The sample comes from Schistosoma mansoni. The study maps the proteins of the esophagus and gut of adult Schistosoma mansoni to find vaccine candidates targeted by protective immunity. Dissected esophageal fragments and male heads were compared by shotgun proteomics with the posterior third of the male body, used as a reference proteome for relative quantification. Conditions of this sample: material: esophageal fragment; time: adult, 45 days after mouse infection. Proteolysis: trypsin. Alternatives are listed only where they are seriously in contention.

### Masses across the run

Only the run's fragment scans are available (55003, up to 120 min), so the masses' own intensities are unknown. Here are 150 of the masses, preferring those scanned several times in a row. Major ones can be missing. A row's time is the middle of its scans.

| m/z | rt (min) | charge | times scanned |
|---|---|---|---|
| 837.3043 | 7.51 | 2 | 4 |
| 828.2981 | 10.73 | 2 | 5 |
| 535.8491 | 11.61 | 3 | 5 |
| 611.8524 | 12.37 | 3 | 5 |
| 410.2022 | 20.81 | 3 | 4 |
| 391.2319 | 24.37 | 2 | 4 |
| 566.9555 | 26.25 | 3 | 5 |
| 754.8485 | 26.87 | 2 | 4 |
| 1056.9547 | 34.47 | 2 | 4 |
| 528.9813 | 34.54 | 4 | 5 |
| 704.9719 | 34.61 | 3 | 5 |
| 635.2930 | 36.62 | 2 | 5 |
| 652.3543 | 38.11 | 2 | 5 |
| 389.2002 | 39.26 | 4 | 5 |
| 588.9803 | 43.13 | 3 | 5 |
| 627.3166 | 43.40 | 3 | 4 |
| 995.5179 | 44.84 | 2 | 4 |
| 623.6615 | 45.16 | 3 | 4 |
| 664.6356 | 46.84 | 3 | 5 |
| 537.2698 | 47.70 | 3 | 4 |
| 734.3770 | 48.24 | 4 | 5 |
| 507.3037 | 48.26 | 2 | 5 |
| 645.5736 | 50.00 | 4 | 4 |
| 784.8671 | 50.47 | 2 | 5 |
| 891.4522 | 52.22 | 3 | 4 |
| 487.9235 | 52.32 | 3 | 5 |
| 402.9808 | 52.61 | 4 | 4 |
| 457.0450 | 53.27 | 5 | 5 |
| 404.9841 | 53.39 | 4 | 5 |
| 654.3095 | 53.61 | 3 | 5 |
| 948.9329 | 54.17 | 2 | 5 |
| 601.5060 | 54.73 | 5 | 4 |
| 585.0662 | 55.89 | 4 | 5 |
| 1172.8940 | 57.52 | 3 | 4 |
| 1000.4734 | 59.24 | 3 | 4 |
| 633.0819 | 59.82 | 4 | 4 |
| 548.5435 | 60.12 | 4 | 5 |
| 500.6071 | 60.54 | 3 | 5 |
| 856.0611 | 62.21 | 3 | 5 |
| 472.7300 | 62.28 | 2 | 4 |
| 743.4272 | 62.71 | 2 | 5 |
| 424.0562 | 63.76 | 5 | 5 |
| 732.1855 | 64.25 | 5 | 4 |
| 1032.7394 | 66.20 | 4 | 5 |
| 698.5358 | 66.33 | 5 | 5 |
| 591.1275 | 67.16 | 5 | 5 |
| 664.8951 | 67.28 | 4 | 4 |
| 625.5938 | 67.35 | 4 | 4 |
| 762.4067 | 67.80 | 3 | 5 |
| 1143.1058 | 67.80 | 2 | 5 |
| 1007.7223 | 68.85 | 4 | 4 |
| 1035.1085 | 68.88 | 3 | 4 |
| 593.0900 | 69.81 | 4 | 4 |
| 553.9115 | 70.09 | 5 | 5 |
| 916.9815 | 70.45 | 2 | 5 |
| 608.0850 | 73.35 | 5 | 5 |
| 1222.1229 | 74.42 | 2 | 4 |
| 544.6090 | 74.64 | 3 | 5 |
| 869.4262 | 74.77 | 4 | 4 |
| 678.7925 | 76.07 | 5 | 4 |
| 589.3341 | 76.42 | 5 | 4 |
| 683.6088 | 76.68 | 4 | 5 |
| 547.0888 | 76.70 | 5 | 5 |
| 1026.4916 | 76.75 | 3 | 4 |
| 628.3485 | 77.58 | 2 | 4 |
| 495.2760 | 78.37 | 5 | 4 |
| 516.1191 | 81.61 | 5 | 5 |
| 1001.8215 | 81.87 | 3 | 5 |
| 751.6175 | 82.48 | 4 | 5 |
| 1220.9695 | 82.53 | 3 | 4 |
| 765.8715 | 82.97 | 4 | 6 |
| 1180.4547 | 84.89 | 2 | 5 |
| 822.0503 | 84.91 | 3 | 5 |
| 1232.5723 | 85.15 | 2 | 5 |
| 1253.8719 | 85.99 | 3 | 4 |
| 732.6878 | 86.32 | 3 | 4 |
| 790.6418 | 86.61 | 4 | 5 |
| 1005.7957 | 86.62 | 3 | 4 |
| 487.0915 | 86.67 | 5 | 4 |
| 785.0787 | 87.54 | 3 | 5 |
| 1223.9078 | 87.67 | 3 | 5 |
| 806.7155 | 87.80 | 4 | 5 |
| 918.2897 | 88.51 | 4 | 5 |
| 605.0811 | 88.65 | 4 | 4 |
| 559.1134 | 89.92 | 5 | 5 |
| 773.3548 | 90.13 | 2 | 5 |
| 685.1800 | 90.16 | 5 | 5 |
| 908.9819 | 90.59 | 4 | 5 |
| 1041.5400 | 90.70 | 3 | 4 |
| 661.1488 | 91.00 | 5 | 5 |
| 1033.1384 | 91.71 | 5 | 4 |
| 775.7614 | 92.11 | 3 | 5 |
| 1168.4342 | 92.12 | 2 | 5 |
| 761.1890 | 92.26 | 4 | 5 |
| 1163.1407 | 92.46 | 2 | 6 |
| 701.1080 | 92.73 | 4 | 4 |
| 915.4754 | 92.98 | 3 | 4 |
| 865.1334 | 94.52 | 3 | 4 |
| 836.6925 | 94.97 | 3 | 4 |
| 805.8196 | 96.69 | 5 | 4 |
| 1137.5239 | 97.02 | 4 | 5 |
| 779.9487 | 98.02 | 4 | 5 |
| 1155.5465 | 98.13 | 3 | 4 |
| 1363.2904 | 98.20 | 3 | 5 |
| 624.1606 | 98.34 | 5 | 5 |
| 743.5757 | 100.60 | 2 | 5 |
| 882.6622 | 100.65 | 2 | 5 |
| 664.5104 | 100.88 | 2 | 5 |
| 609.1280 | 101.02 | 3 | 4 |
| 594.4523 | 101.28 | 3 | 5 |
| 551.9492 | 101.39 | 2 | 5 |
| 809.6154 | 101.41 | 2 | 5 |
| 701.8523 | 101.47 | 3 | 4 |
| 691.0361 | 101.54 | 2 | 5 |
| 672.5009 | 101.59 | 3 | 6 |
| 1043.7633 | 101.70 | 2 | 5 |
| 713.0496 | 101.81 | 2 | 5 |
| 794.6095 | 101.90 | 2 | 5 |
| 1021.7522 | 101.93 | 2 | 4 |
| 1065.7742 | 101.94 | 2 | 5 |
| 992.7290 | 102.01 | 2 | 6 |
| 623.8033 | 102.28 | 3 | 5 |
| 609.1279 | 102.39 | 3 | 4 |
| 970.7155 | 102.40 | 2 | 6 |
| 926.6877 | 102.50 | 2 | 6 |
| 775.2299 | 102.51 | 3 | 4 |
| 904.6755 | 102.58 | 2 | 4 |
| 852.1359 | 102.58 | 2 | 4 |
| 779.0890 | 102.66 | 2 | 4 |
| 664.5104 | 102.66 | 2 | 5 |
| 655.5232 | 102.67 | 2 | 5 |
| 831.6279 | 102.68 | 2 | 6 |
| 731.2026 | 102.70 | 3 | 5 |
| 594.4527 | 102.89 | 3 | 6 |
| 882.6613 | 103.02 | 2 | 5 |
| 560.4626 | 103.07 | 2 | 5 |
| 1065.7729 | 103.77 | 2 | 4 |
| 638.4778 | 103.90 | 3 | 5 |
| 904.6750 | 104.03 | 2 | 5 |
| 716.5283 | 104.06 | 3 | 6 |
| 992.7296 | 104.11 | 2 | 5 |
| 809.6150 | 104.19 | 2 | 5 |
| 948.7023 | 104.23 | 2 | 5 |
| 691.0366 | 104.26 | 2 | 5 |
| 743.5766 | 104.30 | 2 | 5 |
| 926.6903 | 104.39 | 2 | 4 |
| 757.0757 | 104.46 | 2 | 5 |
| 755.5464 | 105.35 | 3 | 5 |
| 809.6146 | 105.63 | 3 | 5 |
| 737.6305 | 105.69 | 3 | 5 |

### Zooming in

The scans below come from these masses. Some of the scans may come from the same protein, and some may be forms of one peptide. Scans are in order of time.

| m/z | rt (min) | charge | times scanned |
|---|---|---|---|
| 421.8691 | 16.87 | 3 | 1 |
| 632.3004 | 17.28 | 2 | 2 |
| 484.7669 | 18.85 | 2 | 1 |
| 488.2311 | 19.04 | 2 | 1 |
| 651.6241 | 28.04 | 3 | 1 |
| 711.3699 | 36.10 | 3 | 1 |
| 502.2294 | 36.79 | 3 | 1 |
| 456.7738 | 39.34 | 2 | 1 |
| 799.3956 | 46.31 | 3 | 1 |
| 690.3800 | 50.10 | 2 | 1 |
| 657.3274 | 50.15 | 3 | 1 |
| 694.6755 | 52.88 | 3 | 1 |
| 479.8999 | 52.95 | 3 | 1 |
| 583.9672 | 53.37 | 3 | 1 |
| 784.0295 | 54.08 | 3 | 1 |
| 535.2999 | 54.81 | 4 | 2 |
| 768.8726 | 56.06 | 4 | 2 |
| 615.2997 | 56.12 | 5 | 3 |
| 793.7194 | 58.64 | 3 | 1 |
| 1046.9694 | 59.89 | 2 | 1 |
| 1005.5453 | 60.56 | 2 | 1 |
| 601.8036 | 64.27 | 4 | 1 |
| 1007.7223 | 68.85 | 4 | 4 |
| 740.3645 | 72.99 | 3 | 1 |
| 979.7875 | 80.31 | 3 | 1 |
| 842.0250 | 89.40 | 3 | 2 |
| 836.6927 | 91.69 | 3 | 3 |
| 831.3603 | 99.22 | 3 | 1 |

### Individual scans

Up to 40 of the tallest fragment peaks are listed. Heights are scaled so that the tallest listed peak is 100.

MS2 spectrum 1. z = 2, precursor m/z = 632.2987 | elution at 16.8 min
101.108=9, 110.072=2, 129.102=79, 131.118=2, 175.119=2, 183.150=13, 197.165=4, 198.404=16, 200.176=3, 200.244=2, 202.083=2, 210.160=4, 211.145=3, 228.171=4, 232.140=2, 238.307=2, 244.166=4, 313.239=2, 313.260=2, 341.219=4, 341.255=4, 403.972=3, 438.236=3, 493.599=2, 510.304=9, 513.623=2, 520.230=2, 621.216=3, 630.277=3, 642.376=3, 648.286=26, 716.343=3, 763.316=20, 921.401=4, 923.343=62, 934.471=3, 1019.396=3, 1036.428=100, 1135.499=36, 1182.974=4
Marked peaks:
ion	m/z
y1	175.12
y2	232.14
y4	520.23
y5	648.29
y6	763.32
y7	923.34
y8	1036.43
y9	1135.50
b2	228.17
b3	341.26
y8-NH3	1019.40
b2-H2O	210.16
b2-NH3	211.15
a1	101.11
a2	200.18
a3	313.26
Candidates:
1) KVIC[Carbamidomethyl]DQC[Carbamidomethyl]QGR, 99%

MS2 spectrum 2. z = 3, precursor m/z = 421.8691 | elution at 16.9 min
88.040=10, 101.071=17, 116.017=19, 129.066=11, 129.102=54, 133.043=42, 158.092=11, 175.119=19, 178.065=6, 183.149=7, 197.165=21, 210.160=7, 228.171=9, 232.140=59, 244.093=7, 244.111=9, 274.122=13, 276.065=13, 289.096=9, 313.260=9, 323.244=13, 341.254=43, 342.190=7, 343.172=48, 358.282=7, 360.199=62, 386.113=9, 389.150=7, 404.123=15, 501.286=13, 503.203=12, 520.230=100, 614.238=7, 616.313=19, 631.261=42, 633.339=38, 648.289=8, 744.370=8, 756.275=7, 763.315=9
Same neutral mass as scan 1, at another charge and at about the same time. Recurring here: scan 1's b2, b3, y1, y2, y4, y5 and y6.
Marked peaks:
ion	m/z
y1	175.12
y2	232.14
y3	360.20
y4	520.23
y5	648.29
y6	763.32
b2	228.17
b3	341.25
b4	501.29
b5	616.31
b6	744.37
y1-NH3	158.09
y3-H2O	342.19
y3-NH3	343.17
y4-NH3	503.20
y5-NH3	631.26
b2-H2O	210.16
b3-H2O	323.24
a3	313.26
DQ internal	244.09
IC[Carbamidomethyl] internal	274.12
C[Carbamidomethyl]D internal	276.07
QC[Carbamidomethyl] internal	289.10
IC[Carbamidomethyl]D internal	389.15
C[Carbamidomethyl]DQ internal	404.12
imm(D)	88.04
imm(Q)	101.07
imm(C(cam))	133.04
Candidates:
1) KVIC[Carbamidomethyl]DQC[Carbamidomethyl]QGR, 99%

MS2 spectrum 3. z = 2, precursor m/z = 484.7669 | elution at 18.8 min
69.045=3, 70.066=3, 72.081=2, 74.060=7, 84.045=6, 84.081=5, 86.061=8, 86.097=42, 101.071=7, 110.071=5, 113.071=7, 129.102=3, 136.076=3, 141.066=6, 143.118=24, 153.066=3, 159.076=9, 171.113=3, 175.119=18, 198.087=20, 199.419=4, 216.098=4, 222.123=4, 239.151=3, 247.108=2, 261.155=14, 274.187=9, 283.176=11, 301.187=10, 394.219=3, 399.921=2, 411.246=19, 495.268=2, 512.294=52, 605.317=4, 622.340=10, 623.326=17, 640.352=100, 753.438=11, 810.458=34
Marked peaks:
ion	m/z
y1	175.12
y2	274.19
y3	411.25
y4	512.29
y5	640.35
y6	753.44
y7	810.46
b2	159.08
b3	216.10
y3-NH3	394.22
y4-NH3	495.27
y5-H2O	622.34
y5-NH3	623.33
b2-H2O	141.07
b3-H2O	198.09
GI-CO internal	143.12
GI internal	171.11
imm(V)	72.08
imm(T)	74.06
imm(Q-NH3)	84.05
imm(L/I)	86.10
imm(Q)	101.07
imm(H)	110.07
Candidates:
1) GTGIQTHVR, 99%

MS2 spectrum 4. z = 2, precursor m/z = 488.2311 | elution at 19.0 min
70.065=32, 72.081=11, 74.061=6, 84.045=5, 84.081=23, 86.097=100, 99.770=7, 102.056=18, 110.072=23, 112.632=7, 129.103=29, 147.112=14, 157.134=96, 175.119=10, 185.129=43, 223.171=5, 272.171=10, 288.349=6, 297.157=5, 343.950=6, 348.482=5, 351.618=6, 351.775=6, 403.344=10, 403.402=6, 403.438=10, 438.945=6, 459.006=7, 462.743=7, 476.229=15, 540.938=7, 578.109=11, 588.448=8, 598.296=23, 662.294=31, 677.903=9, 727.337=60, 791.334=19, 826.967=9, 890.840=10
Marked peaks:
ion	m/z
y1	175.12
y2	272.17
y4	476.23
y6	662.29
y7	791.33
b2	185.13
y6-CH4SO	598.30
y7-CH4SO	727.34
a2	157.13
imm(P)	70.07
imm(E-H2O)	84.05
imm(L/I)	86.10
imm(E)	102.06
Candidates:
1) AIEGEGM[Oxidation]PR, 99%

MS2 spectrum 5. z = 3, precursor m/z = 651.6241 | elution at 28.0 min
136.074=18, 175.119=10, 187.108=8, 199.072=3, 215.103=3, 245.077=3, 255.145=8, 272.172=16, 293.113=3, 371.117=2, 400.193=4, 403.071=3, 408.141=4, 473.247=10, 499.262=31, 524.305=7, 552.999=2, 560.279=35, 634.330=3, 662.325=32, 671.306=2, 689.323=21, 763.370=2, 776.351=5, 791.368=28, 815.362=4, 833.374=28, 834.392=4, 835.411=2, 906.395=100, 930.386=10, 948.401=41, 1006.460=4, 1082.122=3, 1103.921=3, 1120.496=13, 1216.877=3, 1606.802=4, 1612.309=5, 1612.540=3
Marked peaks:
ion	m/z
y1	175.12
y2	272.17
y4	473.25
y5	560.28
y6	689.32
y7	776.35
y8	833.37
y9	948.40
b3	400.19
b4	499.26
b5	662.33
b6	791.37
b7	906.40
b9	1120.50
y2-NH3	255.15
y6-H2O	671.31
y8-H2O	815.36
y9-H2O	930.39
a5	634.33
a6	763.37
DV-CO internal	187.11
DV internal	215.10
ED internal	245.08
YE internal	293.11
YED internal	408.14
imm(Y)	136.07
Candidates:
1) [Carbamidomethyl]-RGEVYEDVDGSESSNPR, 75%
2) something else, 25%

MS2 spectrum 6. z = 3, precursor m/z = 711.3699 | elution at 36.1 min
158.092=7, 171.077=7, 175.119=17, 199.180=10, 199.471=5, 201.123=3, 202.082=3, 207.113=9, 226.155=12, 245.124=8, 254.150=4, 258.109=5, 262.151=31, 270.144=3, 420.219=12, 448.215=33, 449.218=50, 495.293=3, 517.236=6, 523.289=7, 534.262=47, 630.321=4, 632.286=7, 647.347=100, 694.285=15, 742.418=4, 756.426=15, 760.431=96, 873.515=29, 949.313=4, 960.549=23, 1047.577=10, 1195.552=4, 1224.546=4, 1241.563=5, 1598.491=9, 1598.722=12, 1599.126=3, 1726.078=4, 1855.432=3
Marked peaks:
ion	m/z
y1	175.12
y2	262.15
y4	420.22
y5	534.26
y6	647.35
y7	760.43
y8	873.52
y9	960.55
y10	1047.58
y1-NH3	158.09
y2-NH3	245.12
y5-NH3	517.24
y6-NH3	630.32
y7-H2O	742.42
b8-NH3++	449.22
SL internal	201.12
SN internal	202.08
QE internal	258.11
Candidates:
1) LKQEVSNDGNSSLIINSASR, 90%

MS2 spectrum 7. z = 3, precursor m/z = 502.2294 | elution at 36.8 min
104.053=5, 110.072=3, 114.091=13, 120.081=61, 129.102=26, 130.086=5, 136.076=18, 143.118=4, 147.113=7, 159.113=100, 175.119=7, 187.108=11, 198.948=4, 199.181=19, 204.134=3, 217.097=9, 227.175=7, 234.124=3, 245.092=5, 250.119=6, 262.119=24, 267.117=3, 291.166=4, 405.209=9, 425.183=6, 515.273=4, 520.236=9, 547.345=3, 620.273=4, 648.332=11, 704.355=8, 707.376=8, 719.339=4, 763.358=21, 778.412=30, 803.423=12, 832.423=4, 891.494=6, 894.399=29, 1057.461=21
Marked peaks:
ion	m/z
y1	147.11
y2	204.13
y3	291.17
y4	405.21
y5	520.24
y6	648.33
y7	763.36
y8	894.40
y9	1057.46
b2	187.11
y1-H2O	129.10
y1-NH3	130.09
a2	159.11
FN-CO internal	234.12
FN internal	262.12
FNY internal	425.18
imm(M)	104.05
imm(F)	120.08
imm(Y)	136.08
Candidates:
1) SVFNYMDKDNSGK, 99%
Apparently also in the isolation window: LLAC[Carbamidomethyl]STIVK (2+), giving b2 227.18, y5 547.35, y6 707.38, y7 778.41, y8 891.49

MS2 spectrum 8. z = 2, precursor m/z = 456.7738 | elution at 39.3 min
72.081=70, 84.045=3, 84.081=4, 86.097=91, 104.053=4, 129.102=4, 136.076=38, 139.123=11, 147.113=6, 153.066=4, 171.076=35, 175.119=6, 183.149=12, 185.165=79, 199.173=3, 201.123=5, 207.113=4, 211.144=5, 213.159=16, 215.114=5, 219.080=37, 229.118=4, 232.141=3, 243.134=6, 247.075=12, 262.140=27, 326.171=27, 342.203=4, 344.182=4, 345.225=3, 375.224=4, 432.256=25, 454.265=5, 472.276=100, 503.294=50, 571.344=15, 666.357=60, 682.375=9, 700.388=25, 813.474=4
Marked peaks:
ion	m/z
y1	147.11
y2	262.14
y3	375.22
y4	472.28
y5	571.34
y6	700.39
y7	813.47
b2	213.16
b3	342.20
y1-H2O	129.10
y4-H2O	454.27
y6-H2O	682.38
a2	185.17
PI-CO internal	183.15
EV-CO internal	201.12
PI internal	211.14
EV internal	229.12
IE internal	243.13
EVP internal	326.17
imm(V)	72.08
imm(E-H2O)	84.05
imm(K-NH3)	84.08
imm(L/I)	86.10
Candidates:
1) VIEVPIDK, 99%
Apparently also in the isolation window: DMYASLGR (2+), giving y1 175.12, y2 232.14, b2 247.08, y3 345.23, y4 432.26, y5 503.29, y6 666.36

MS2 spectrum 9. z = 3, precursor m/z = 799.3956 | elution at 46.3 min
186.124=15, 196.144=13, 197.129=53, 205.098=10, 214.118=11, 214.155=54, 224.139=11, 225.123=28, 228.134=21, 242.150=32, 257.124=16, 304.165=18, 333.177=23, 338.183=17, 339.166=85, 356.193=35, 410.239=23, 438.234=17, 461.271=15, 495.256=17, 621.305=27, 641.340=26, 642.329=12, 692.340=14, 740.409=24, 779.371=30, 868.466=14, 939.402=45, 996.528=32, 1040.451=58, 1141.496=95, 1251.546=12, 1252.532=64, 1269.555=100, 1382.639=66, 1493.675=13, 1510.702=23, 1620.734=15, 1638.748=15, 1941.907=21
Marked peaks:
ion	m/z
y3	333.18
y4	461.27
y5	621.31
y6	692.34
y7	779.37
y8	939.40
y9	1040.45
y10	1141.50
y11	1269.56
y12	1382.64
y13	1510.70
y14	1638.75
y17	1941.91
b2	242.15
b3	356.19
y11-H2O	1251.55
y11-NH3	1252.53
y13-NH3	1493.68
y14-H2O	1620.73
b2-H2O	224.14
b2-NH3	225.12
b3-H2O	338.18
b3-NH3	339.17
b4-NH3	438.23
b5-NH3	495.26
b6-H2O	641.34
b6-NH3	642.33
b7-H2O	740.41
b8-H2O	868.47
b9-H2O	996.53
a2	214.16
KG internal	186.12
GF internal	205.10
NV internal	214.12
LN internal	228.13
QQ internal	257.12
VGF internal	304.17
Candidates:
1) QLNVGFVQQIQTTC[Carbamidomethyl]SAC[Carbamidomethyl]KGEK, 99%

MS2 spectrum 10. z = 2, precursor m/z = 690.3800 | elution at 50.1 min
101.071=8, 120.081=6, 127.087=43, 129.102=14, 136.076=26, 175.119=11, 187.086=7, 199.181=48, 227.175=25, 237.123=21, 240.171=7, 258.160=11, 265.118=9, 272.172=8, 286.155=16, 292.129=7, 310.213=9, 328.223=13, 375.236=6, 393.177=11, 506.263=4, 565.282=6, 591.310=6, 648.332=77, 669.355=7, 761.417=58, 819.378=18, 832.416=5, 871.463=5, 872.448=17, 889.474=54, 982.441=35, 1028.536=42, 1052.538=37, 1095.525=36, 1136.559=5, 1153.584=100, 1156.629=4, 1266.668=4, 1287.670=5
Marked peaks:
ion	m/z
y1	175.12
y3	375.24
y5	591.31
y6	648.33
y7	761.42
y8	889.47
y9	1052.54
y10	1153.58
y11	1266.67
b2	227.18
b3	328.22
y8-H2O	871.46
y8-NH3	872.45
y10-NH3	1136.56
b3-H2O	310.21
a2	199.18
TY-CO internal	237.12
TY internal	265.12
YQ internal	292.13
TYQ internal	393.18
ITYQ internal	506.26
imm(Q)	101.07
imm(Y)	136.08
Candidates:
1) IITYQIGSELSR, 99%

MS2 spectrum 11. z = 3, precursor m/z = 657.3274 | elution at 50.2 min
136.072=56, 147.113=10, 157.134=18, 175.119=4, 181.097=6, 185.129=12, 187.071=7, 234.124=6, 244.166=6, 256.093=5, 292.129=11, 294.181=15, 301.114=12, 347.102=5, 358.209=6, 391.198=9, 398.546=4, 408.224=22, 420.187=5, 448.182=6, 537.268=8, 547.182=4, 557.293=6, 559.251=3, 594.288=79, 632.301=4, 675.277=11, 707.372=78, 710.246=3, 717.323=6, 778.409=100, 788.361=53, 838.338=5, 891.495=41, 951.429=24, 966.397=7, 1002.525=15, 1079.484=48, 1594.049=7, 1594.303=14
Marked peaks:
ion	m/z
y1	147.11
y2	294.18
y3	408.22
y4	537.27
y5	594.29
y6	707.37
y7	778.41
y8	891.50
b5	557.29
b6	717.32
b7	788.36
b8	951.43
b9	1079.48
b11++	632.30
y3-NH3	391.20
y9-NH3	1002.53
IA-CO internal	157.13
IA internal	185.13
AD internal	187.07
YQ internal	292.13
GEN internal	301.11
ADC[Carbamidomethyl] internal	347.10
GENF internal	448.18
Candidates:
1) IKEADC[Carbamidomethyl]AYQIAIGENFK, 99%

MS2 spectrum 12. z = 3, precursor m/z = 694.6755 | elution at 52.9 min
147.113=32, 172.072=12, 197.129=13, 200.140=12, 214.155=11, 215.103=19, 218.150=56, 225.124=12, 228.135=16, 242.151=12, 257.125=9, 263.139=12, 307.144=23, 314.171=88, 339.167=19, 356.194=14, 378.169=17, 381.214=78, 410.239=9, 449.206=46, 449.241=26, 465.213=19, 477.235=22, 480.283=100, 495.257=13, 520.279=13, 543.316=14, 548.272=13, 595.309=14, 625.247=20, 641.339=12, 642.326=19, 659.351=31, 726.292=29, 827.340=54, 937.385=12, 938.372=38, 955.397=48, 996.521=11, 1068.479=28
Compared with scan 9, this peptide measures about 314.16 Da lighter. The peaks in common include that scan's b2 and b3. Shifted by that mass: that scan's y4 to 147.11 (y1 here), y5 to 307.14 (y2 here), y7 to 465.21 (y4 here), y8 to 625.25 (y5 here), y9 to 726.29 (y6 here).
Marked peaks:
ion	m/z
y1	147.11
y2	307.14
y4	465.21
y5	625.25
y6	726.29
y7	827.34
y8	955.40
y9	1068.48
b2	242.15
b3	356.19
b6	659.35
y8-H2O	937.39
y8-NH3	938.37
b2-NH3	225.12
b3-NH3	339.17
b5-NH3	495.26
b6-H2O	641.34
b6-NH3	642.33
b9-H2O	996.52
a2	214.16
LN-CO internal	200.14
LN internal	228.14
QQ internal	257.13
Candidates:
1) QLNVGFVQQIQTTC[Carbamidomethyl]SAC[Carbamidomethyl]K, 99%

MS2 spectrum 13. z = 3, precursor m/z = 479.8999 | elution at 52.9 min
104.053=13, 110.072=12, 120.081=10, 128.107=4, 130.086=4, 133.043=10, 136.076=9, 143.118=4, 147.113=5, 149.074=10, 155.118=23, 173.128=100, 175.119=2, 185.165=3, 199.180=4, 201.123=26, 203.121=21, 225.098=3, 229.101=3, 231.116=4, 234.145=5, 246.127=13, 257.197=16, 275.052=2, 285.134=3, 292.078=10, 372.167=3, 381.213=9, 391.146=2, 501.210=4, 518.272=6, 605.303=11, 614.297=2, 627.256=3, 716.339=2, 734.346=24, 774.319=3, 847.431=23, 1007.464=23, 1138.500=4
Marked peaks:
ion	m/z
y1	147.11
y2	234.15
y3	381.21
y4	518.27
y5	605.30
y6	734.35
y7	847.43
y8	1007.46
y9	1138.50
b2	201.12
y1-NH3	130.09
y6-H2O	716.34
a2	173.13
VM-CO internal	203.12
SH internal	225.10
VM internal	231.12
HF internal	285.13
MC[Carbamidomethyl] internal	292.08
SHF internal	372.17
VMC[Carbamidomethyl] internal	391.15
ESHF internal	501.21
imm(M)	104.05
imm(H)	110.07
imm(F)	120.08
imm(C(cam))	133.04
Candidates:
1) SLVMC[Carbamidomethyl]IESHFSK, 99%

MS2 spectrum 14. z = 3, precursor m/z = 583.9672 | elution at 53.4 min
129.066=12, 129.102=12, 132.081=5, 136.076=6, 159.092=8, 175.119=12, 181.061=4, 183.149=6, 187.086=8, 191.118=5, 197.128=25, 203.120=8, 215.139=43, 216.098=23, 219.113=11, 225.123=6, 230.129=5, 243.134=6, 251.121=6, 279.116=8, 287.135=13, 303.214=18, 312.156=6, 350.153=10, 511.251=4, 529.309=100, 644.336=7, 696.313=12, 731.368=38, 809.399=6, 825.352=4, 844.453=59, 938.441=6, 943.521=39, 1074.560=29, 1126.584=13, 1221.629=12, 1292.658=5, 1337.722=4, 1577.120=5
Marked peaks:
ion	m/z
y1	175.12
y2	303.21
y4	529.31
y5	644.34
y6	731.37
y7	844.45
y8	943.52
y9	1074.56
y10	1221.63
y11	1292.66
b2	243.13
b2-H2O	225.12
b3-H2O	312.16
b5-H2O	511.25
a2	215.14
AF-CO internal	191.12
SQ internal	216.10
AF internal	219.11
FM-CO internal	251.12
FM internal	279.12
SQA internal	287.14
AFM internal	350.15
Candidates:
1) EISQAFMVLSDPEKR, 99%

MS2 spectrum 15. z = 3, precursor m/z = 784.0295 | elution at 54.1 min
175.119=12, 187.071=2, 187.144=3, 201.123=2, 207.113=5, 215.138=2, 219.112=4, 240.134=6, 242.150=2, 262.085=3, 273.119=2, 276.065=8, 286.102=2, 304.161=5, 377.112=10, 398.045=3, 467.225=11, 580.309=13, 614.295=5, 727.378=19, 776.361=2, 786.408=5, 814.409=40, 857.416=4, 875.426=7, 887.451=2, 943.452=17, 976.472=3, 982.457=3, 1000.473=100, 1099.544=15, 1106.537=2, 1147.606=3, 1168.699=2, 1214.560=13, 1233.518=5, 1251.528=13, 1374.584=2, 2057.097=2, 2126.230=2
Marked peaks:
ion	m/z
y1	175.12
y2	304.16
y3	467.23
y4	580.31
y5	727.38
y6	814.41
y7	943.45
y8	1000.47
y9	1099.54
y10	1214.56
b7	776.36
b8	875.43
b9	976.47
b11	1251.53
y8-H2O	982.46
b2-H2O	240.13
b5-H2O	614.30
b8-H2O	857.42
b11-H2O	1233.52
GE internal	187.07
TL-CO internal	187.14
VT internal	201.12
TL internal	215.14
TC[Carbamidomethyl] internal	262.09
C[Carbamidomethyl]D internal	276.07
TC[Carbamidomethyl]D internal	377.11
Candidates:
1) EKTLC[Carbamidomethyl]GSVTC[Carbamidomethyl]DVGESFLYER, 99%

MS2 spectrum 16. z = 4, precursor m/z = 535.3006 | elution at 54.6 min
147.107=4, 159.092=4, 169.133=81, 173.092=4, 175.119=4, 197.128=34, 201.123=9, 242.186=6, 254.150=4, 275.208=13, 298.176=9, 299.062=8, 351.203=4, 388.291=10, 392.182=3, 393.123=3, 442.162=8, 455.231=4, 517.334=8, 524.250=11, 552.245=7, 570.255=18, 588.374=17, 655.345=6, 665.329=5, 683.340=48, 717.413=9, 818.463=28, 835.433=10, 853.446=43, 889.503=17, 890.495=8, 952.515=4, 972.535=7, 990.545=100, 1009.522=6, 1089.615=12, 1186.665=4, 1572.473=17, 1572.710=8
Marked peaks:
ion	m/z
y2	275.21
y3	388.29
y4	517.33
y5	588.37
y6	717.41
y7	818.46
y8	889.50
y9	990.55
y10	1089.62
y11	1186.67
b3	455.23
b4	570.26
b5	683.34
b7	853.45
b8	952.52
y9-H2O	972.54
b4-H2O	552.25
b5-H2O	665.33
b7-H2O	835.43
a5	655.35
VP-CO internal	169.13
TA internal	173.09
VP internal	197.13
VT internal	201.12
IK internal	242.19
GVP internal	254.15
PVT internal	298.18
YDL internal	392.18
YYD internal	442.16
Candidates:
1) KYYDLLGVPVTATEAEIKK, 99%

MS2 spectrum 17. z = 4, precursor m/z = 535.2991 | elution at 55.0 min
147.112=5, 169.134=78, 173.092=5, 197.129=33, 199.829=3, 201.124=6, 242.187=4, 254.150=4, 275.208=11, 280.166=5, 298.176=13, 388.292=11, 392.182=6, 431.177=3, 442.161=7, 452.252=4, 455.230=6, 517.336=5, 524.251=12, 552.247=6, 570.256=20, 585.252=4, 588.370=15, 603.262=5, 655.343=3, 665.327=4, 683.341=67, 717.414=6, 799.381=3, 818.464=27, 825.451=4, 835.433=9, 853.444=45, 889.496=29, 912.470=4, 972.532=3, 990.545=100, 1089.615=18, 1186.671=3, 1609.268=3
Same precursor as scan 16 and at about the same time. Shared peaks include scan 16's y4, y5, y6, y7, y8, y9, y10 and y11.
Marked peaks:
ion	m/z
y1	147.11
y2	275.21
y3	388.29
y4	517.34
y5	588.37
y6	717.41
y7	818.46
y8	889.50
y9	990.55
y10	1089.62
y11	1186.67
b3	455.23
b4	570.26
b5	683.34
b7	853.44
y9-H2O	972.53
b4-H2O	552.25
b5-H2O	665.33
b7-H2O	835.43
a5	655.34
a7	825.45
VP-CO internal	169.13
TA internal	173.09
VP internal	197.13
VT internal	201.12
IK internal	242.19
GVP internal	254.15
PVT-H2O internal	280.17
PVT internal	298.18
YDL internal	392.18
TEAE internal	431.18
YYD internal	442.16
Candidates:
1) KYYDLLGVPVTATEAEIKK, 99%

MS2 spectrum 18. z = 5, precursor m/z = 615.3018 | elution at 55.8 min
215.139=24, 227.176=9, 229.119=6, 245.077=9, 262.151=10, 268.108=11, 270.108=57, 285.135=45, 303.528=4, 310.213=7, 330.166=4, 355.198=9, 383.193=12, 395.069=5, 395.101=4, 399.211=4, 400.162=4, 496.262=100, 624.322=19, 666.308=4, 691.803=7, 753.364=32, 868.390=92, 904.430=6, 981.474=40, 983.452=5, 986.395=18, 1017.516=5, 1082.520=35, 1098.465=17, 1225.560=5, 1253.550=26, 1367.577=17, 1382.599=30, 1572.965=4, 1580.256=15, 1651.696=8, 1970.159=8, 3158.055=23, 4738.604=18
Marked peaks:
ion	m/z
y2	262.15
y3	399.21
y4	496.26
y5	624.32
y6	753.36
y7	868.39
y8	981.47
y9	1082.52
b2	285.14
b3	400.16
b8	986.40
b11	1253.55
b12	1382.60
b12++	691.80
b15	1651.70
a11	1225.56
IT internal	215.14
LI internal	227.18
DL internal	229.12
DE internal	245.08
PGD internal	270.11
TLD internal	330.17
PGDL internal	383.19
Candidates:
1) FHDEGDREPGLEPGDLIITLDEQPHSR, 99%

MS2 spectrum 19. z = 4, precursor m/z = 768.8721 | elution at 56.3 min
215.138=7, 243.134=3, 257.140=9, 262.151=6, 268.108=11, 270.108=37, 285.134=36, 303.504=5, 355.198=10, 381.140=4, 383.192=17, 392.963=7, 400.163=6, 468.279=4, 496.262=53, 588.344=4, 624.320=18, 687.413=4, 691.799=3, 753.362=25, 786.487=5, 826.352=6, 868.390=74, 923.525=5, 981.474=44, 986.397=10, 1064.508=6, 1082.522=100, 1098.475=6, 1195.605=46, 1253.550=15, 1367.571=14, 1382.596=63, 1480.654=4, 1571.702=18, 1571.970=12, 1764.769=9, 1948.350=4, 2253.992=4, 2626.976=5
Same neutral mass as scan 18, at another charge. Shared peaks include that scan's b12++, y2, y4, y5, y6, y7, y8 and y9.
Marked peaks:
ion	m/z
y2	262.15
y4	496.26
y5	624.32
y6	753.36
y7	868.39
y8	981.47
y9	1082.52
y10	1195.61
b2	285.13
b3	400.16
b8	986.40
b11	1253.55
b12	1382.60
b12++	691.80
b15++	826.35
b16	1764.77
y9-H2O	1064.51
a2	257.14
IT internal	215.14
LE internal	243.13
PGD internal	270.11
PGDL internal	383.19
Candidates:
1) FHDEGDREPGLEPGDLIITLDEQPHSR, 99%

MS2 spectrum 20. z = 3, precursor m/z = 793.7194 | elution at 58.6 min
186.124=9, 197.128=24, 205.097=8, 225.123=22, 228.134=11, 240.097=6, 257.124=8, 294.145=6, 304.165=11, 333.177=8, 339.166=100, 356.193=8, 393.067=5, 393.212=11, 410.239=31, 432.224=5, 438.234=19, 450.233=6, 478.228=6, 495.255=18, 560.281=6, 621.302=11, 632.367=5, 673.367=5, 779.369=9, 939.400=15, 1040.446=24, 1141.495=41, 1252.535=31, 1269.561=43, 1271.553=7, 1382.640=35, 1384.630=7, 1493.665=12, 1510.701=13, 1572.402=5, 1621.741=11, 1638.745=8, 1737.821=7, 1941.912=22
Relative to scan 9, this peptide measures about 17.03 Da lighter. Shared peaks include scan 9's y8, y9, y10, y11, y12, y13, y14 and y17. Shifted by that mass: that scan's b2 to 225.12, b3 to 339.17.
Marked peaks:
ion	m/z
y3	333.18
y5	621.30
y7	779.37
y8	939.40
y9	1040.45
y10	1141.50
y11	1269.56
y12	1382.64
y13	1510.70
y14	1638.75
y15	1737.82
y17	1941.91
b2	225.12
b3	339.17
b4	438.23
b5	495.26
y11-NH3	1252.54
y13-NH3	1493.67
y14-NH3	1621.74
b5-NH3	478.23
a2	197.13
a4	410.24
KG internal	186.12
GF internal	205.10
LN internal	228.13
QQ internal	257.12
VGF internal	304.17
VQQ internal	356.19
GFVQ internal	432.22
Candidates:
1) [Gln->pyro-Glu]-QLNVGFVQQIQTTC[Carbamidomethyl]SAC[Carbamidomethyl]KGEK, 99%

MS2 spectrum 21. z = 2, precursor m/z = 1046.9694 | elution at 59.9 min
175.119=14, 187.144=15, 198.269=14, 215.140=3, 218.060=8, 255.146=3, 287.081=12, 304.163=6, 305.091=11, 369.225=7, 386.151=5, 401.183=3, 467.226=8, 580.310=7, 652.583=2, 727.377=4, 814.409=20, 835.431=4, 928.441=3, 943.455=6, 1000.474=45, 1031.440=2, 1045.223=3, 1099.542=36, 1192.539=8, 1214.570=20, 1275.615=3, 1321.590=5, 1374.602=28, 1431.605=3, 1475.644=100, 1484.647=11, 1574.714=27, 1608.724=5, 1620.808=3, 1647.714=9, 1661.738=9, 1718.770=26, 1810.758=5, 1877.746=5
Relative to scan 15, this peptide measures about 257.14 Da lighter. The peaks in common include that scan's y3, y4, y5, y6, y7, y8, y9 and y10.
Marked peaks:
ion	m/z
y1	175.12
y2	304.16
y3	467.23
y4	580.31
y5	727.38
y6	814.41
y7	943.46
y8	1000.47
y9	1099.54
y10	1214.57
y11	1374.60
y12	1475.64
y13	1574.71
y14	1661.74
y15	1718.77
b2	215.14
a2	187.14
C[Carbamidomethyl]G internal	218.06
C[Carbamidomethyl]GS-H2O internal	287.08
C[Carbamidomethyl]GS internal	305.09
Candidates:
1) TLC[Carbamidomethyl]GSVTC[Carbamidomethyl]DVGESFLYER, 99%

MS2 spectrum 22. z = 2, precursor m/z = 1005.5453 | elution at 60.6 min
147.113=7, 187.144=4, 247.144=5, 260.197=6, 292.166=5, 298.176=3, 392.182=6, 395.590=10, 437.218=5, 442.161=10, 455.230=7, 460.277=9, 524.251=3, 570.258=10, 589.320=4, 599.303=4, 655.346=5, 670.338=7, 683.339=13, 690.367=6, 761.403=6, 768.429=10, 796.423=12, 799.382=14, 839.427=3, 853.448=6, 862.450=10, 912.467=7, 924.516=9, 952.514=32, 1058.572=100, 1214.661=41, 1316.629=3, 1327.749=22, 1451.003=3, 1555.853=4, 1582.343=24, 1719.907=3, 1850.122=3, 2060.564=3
Compared with scan 17, this peptide measures about 128.09 Da lighter. Recurring here: that scan's b3, b4, b5, b7 and y1. Shifted by that mass: scan 17's y3 to 260.20 (y2 here), y5 to 460.28 (y4 here), y6 to 589.32 (y5 here), y7 to 690.37 (y6 here), y8 to 761.40 (y7 here).
Marked peaks:
ion	m/z
y1	147.11
y2	260.20
y4	460.28
y5	589.32
y6	690.37
y7	761.40
y8	862.45
y10	1058.57
y12	1214.66
y13	1327.75
y15	1555.85
b2	292.17
b3	455.23
b4	570.26
b5	683.34
b6	796.42
b7	853.45
b8	952.51
b3-H2O	437.22
a5	655.35
a6	768.43
a8	924.52
PVT internal	298.18
YDL internal	392.18
YYD internal	442.16
PVTATE internal	599.30
Candidates:
1) KYYDLLGVPVTATEAEIK, 99%

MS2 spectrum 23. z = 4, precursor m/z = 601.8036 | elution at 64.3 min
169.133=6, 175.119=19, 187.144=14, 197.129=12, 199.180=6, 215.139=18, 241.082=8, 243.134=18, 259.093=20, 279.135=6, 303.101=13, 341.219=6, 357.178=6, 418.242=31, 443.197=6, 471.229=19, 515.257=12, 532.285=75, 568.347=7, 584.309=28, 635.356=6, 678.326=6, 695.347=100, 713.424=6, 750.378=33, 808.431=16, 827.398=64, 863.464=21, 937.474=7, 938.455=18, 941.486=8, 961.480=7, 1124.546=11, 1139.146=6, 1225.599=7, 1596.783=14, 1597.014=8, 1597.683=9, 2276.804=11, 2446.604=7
Marked peaks:
ion	m/z
y1	175.12
y4	418.24
y5	532.29
y6	695.35
y7	808.43
y8	937.47
b8	938.46
b10	1124.55
b11	1225.60
b14	1596.78
y5-NH3	515.26
y6-NH3	678.33
TL-CO internal	187.14
TL-H2O internal	197.13
TL internal	215.14
EE-H2O internal	241.08
LE internal	243.13
EE internal	259.09
Candidates:
1) GKDC[Carbamidomethyl]VHQLSVTLEELYNGSVR, 90%

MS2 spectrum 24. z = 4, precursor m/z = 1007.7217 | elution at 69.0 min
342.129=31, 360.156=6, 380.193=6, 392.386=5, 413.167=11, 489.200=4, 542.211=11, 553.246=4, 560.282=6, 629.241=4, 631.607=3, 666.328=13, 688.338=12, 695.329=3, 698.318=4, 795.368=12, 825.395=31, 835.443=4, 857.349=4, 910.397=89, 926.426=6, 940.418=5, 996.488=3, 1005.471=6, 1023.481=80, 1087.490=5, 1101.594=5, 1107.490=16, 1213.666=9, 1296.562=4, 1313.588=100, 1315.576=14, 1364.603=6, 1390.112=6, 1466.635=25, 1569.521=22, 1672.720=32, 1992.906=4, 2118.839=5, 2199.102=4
Marked peaks:
ion	m/z
y4	560.28
y5	688.34
y6	825.40
y7	940.42
y8	1087.49
y10	1313.59
y13	1672.72
y23++	1390.11
y10-NH3	1296.56
PED internal	342.13
PFD internal	360.16
ELH internal	380.19
PEDA internal	413.17
FDPE internal	489.20
PEDAE internal	542.21
PPPTC[Carbamidomethyl] internal	553.25
PEDAES internal	629.24
PPPTC[Carbamidomethyl]I internal	666.33
PPTC[Carbamidomethyl]IE internal	698.32
Candidates:
1) LLPPPTC[Carbamidomethyl]IEDIPEDAESVELHPFDPEFDHQQQER, 60%
2) something else, 40%

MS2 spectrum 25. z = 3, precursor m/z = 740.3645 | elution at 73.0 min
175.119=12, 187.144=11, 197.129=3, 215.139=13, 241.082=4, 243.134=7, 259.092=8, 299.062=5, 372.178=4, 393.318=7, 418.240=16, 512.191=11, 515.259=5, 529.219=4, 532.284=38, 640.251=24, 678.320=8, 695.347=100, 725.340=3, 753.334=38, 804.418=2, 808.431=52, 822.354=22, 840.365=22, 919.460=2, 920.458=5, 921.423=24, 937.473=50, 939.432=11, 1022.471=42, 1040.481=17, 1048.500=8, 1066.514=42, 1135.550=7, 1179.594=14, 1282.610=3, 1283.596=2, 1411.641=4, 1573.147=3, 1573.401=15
Against scan 23, the neutral mass is about 185.11 Da lighter. Recurring here: scan 23's y1, y4, y5, y6, y7 and y8. Shifted by that mass: scan 23's b8 to 753.33 (b6 here), b10 to 939.43 (b8 here), b11 to 1040.48 (b9 here), b14 to 1411.64 (b12 here).
Marked peaks:
ion	m/z
y1	175.12
y4	418.24
y5	532.28
y6	695.35
y7	808.43
y8	937.47
y9	1066.51
y10	1179.59
b4	512.19
b5	640.25
b6	753.33
b7	840.37
b8	939.43
b9	1040.48
b11	1282.61
b12	1411.64
y5-NH3	515.26
y6-NH3	678.32
y8-H2O	919.46
y9-H2O	1048.50
b7-H2O	822.35
b8-H2O	921.42
b9-H2O	1022.47
b10-H2O	1135.55
a6	725.34
TL-CO internal	187.14
TL-H2O internal	197.13
TL internal	215.14
EE-H2O internal	241.08
LE internal	243.13
EE internal	259.09
LEE internal	372.18
Candidates:
1) DC[Carbamidomethyl]VHQLSVTLEELYNGSVR, 99%

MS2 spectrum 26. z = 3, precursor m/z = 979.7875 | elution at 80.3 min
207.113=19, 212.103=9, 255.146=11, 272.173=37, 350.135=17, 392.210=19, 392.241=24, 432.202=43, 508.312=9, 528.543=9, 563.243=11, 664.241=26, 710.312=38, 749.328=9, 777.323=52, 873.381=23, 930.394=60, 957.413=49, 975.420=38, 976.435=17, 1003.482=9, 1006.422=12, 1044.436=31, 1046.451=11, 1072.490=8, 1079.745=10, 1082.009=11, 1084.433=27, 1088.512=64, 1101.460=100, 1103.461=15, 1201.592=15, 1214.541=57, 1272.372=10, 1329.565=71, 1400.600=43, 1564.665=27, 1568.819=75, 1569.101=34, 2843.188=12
Marked peaks:
ion	m/z
y2	272.17
y3	432.20
y4	563.24
y5	710.31
y6	873.38
y7	930.39
y8	1044.44
y9	1101.46
y10	1214.54
y11	1329.57
y12	1400.60
b6	777.32
b8	975.42
b9	1088.51
b10	1201.59
y2-NH3	255.15
y9-NH3	1084.43
b8-H2O	957.41
a6	749.33
PN internal	212.10
YAD internal	350.14
PNC[Carbamidomethyl]EY internal	664.24
Candidates:
1) LPNC[Carbamidomethyl]EYPTLITAYADLGNGYFMC[Carbamidomethyl]PR picked at isotope +1, 99%

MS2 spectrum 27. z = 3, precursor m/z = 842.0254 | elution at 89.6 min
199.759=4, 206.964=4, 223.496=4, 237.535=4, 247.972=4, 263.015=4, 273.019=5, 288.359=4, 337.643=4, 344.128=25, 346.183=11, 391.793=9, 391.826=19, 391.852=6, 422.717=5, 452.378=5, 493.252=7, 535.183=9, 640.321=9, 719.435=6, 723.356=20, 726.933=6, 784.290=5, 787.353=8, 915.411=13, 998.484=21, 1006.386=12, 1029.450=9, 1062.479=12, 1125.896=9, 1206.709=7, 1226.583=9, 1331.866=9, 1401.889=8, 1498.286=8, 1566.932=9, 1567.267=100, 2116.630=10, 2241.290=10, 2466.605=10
Marked peaks:
ion	m/z
y4	346.18
y5	493.25
y6	640.32
y7	787.35
y8	915.41
y9	1062.48
b11	1006.39
y7-CH4SO	723.36
y9-CH4SO	998.48
Candidates:
1) EGGVESGGM[Oxidation]ADPMDIFQM[Oxidation]FFGGGR, 85%
2) EGGVESGGMADPM[Oxidation]DIFQM[Oxidation]FFGGGR, 5%

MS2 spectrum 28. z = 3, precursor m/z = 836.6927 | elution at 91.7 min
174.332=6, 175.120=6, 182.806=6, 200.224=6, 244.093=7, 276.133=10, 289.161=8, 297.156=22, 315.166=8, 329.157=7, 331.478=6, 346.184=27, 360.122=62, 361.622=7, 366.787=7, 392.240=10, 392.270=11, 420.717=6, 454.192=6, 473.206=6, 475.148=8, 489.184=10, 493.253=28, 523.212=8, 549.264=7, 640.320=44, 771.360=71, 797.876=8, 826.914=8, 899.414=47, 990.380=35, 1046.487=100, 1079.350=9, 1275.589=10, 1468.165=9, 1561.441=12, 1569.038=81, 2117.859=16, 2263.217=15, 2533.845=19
Against scan 27, the neutral mass is about 16.00 Da lighter. The peaks in common include that scan's y4, y5 and y6. Moved by the same mass: that scan's b11 to 990.38, y7 to 771.36, y8 to 899.41, y9 to 1046.49.
Marked peaks:
ion	m/z
y1	175.12
y3	289.16
y4	346.18
y5	493.25
y6	640.32
y7	771.36
y8	899.41
y9	1046.49
b3	244.09
b11	990.38
y4-NH3	329.16
b5-H2O	454.19
FQ internal	276.13
DPM[Oxidation] internal	360.12
PM[Oxidation]DI internal	473.21
DPM[Oxidation]D internal	475.15
Candidates:
1) EGGVESGGMADPM[Oxidation]DIFQMFFGGGR, 85%
2) something else, 15%

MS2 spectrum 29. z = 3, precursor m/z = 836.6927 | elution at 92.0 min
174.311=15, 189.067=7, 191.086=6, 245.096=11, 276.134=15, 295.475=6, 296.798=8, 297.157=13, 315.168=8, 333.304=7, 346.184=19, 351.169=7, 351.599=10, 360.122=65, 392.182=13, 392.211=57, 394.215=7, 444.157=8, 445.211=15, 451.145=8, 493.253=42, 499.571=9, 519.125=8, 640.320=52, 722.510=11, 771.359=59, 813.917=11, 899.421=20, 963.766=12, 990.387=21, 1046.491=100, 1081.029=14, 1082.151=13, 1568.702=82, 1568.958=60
Same precursor as scan 28 and at about the same time. Shared peaks include scan 28's b11, y4, y5, y6, y7, y8 and y9.
Marked peaks:
ion	m/z
y4	346.18
y5	493.25
y6	640.32
y7	771.36
y8	899.42
y9	1046.49
b11	990.39
DPM[Oxidation] internal	360.12
Candidates:
1) EGGVESGGMADPM[Oxidation]DIFQMFFGGGR, 85%
2) something else, 15%

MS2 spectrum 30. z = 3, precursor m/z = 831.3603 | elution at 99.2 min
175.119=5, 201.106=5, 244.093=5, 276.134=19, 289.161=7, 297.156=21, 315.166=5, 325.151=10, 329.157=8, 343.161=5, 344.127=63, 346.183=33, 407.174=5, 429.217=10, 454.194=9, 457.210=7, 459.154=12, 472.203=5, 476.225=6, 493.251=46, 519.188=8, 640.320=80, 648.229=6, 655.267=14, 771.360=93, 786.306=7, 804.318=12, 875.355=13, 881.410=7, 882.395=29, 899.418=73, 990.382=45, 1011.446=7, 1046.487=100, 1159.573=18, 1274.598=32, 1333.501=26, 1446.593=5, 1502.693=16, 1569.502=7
Against scan 28, this peptide measures about 16.00 Da lighter. The peaks in common include scan 28's y1, y3, y4, y5, y6, y7, y8 and y9.
Marked peaks:
ion	m/z
y1	175.12
y3	289.16
y4	346.18
y5	493.25
y6	640.32
y7	771.36
y8	899.42
y9	1046.49
y10	1159.57
y11	1274.60
y13	1502.69
b3	244.09
b4	343.16
b5	472.20
b9	804.32
b10	875.36
b11	990.38
b14	1333.50
b15	1446.59
y4-NH3	329.16
y5-NH3	476.23
y8-NH3	882.40
b4-H2O	325.15
b5-H2O	454.19
b8-H2O	655.27
b9-H2O	786.31
a4	315.17
FQ internal	276.13
DPM internal	344.13
FQM internal	407.17
PMDI internal	457.21
DPMD internal	459.15
Candidates:
1) EGGVESGGMADPMDIFQMFFGGGR, 99%

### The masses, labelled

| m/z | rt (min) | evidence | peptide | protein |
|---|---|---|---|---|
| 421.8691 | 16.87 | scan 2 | KVIC[Carbamidomethyl]DQC[Carbamidomethyl]QGR | Putative hsp40, subfamily A, members 1,2,4 (G4V805) |
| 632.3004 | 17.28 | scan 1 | KVIC[Carbamidomethyl]DQC[Carbamidomethyl]QGR | Putative hsp40, subfamily A, members 1,2,4 (G4V805) |
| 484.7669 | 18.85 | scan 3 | GTGIQTHVR | Putative hsp40, subfamily A, members 1,2,4 (G4V805) |
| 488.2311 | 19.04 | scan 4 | AIEGEGM[Oxidation]PR | Putative hsp40, subfamily A, members 1,2,4 (G4V805) |
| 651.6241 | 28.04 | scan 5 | [Carbamidomethyl]-RGEVYEDVDGSESSNPR (uncertain) | Putative hsp40, subfamily A, members 1,2,4 (G4V805), if the peptide is right |
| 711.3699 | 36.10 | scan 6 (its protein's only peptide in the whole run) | LKQEVSNDGNSSLIINSASR | Putative double-stranded rna-binding protein zn72d (A0A3Q0KNA3) (rests on one peptide) |
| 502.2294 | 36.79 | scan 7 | SVFNYMDKDNSGK | Putative calmodulin; Similar to 16 kDa calcium-binding protein (G4VR57) |
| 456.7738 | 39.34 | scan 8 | VIEVPIDK | Putative hsp40, subfamily A, members 1,2,4 (G4V805) |
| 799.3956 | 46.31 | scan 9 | QLNVGFVQQIQTTC[Carbamidomethyl]SAC[Carbamidomethyl]KGEK | Putative hsp40, subfamily A, members 1,2,4 (G4V805) |
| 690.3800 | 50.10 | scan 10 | IITYQIGSELSR | F-actin-capping protein subunit alpha (G4LVU9) |
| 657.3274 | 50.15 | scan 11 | IKEADC[Carbamidomethyl]AYQIAIGENFK | F-actin-capping protein subunit alpha (G4LVU9) |
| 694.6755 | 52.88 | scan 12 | QLNVGFVQQIQTTC[Carbamidomethyl]SAC[Carbamidomethyl]K | Putative hsp40, subfamily A, members 1,2,4 (G4V805) |
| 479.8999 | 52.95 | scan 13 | SLVMC[Carbamidomethyl]IESHFSK | F-actin-capping protein subunit alpha (G4LVU9) |
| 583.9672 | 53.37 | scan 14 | EISQAFMVLSDPEKR | Putative hsp40, subfamily A, members 1,2,4 (G4V805) |
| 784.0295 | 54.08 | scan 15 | EKTLC[Carbamidomethyl]GSVTC[Carbamidomethyl]DVGESFLYER | Uncharacterized protein (A0A5K4F434) |
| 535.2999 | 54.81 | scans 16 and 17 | KYYDLLGVPVTATEAEIKK | Putative hsp40, subfamily A, members 1,2,4 (G4V805) |
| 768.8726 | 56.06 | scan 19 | FHDEGDREPGLEPGDLIITLDEQPHSR | Putative hsp40, subfamily A, members 1,2,4 (G4V805) |
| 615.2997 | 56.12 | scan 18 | FHDEGDREPGLEPGDLIITLDEQPHSR | Putative hsp40, subfamily A, members 1,2,4 (G4V805) |
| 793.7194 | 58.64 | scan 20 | [Gln->pyro-Glu]-QLNVGFVQQIQTTC[Carbamidomethyl]SAC[Carbamidomethyl]KGEK | Putative hsp40, subfamily A, members 1,2,4 (G4V805) |
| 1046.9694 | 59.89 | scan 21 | TLC[Carbamidomethyl]GSVTC[Carbamidomethyl]DVGESFLYER | Uncharacterized protein (A0A5K4F434) |
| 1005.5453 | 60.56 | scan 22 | KYYDLLGVPVTATEAEIK | Putative hsp40, subfamily A, members 1,2,4 (G4V805) |
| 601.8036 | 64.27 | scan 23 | GKDC[Carbamidomethyl]VHQLSVTLEELYNGSVR | Putative hsp40, subfamily A, members 1,2,4 (G4V805) |
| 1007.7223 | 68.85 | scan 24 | LLPPPTC[Carbamidomethyl]IEDIPEDAESVELHPFDPEFDHQQQER (uncertain) | Putative hsp40, subfamily A, members 1,2,4 (G4V805), if the peptide is right |
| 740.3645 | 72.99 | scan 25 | DC[Carbamidomethyl]VHQLSVTLEELYNGSVR | Putative hsp40, subfamily A, members 1,2,4 (G4V805) |
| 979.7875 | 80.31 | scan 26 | LPNC[Carbamidomethyl]EYPTLITAYADLGNGYFMC[Carbamidomethyl]PR picked at isotope +1 | F-actin-capping protein subunit alpha (G4LVU9) |
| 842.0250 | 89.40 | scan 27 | EGGVESGGM[Oxidation]ADPMDIFQM[Oxidation]FFGGGR (site uncertain) | Putative hsp40, subfamily A, members 1,2,4 (G4V805) |
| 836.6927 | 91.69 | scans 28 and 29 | EGGVESGGMADPM[Oxidation]DIFQMFFGGGR | Putative hsp40, subfamily A, members 1,2,4 (G4V805) |
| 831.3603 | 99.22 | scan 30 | EGGVESGGMADPMDIFQMFFGGGR | Putative hsp40, subfamily A, members 1,2,4 (G4V805) |

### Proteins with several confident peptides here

- Scans 1, 2, 3, 4, 8, 9, 12, 14, 16, 17, 18, 19, 20, 22, 23, 25, 27, 28, 29 and 30: 13 peptides of Putative hsp40, subfamily A, members 1,2,4 (G4V805). These scans cover residues 6-24, 47-61, 74-97, 104-124, 131-140, 155-184, 207-214, 224-250 and 302-310 of its 401 residues. Scans 5 and 24 may belong here too.
- Scans 10, 11, 13 and 26: 4 peptides of F-actin-capping protein subunit alpha (G4LVU9). These scans cover residues 65-89, 158-169, 238-254 and 280-291 of its 295 residues.
- Scans 15 and 21: 2 peptides of Uncharacterized protein (A0A5K4F434). These scans cover residues 21-40 of its 99 residues.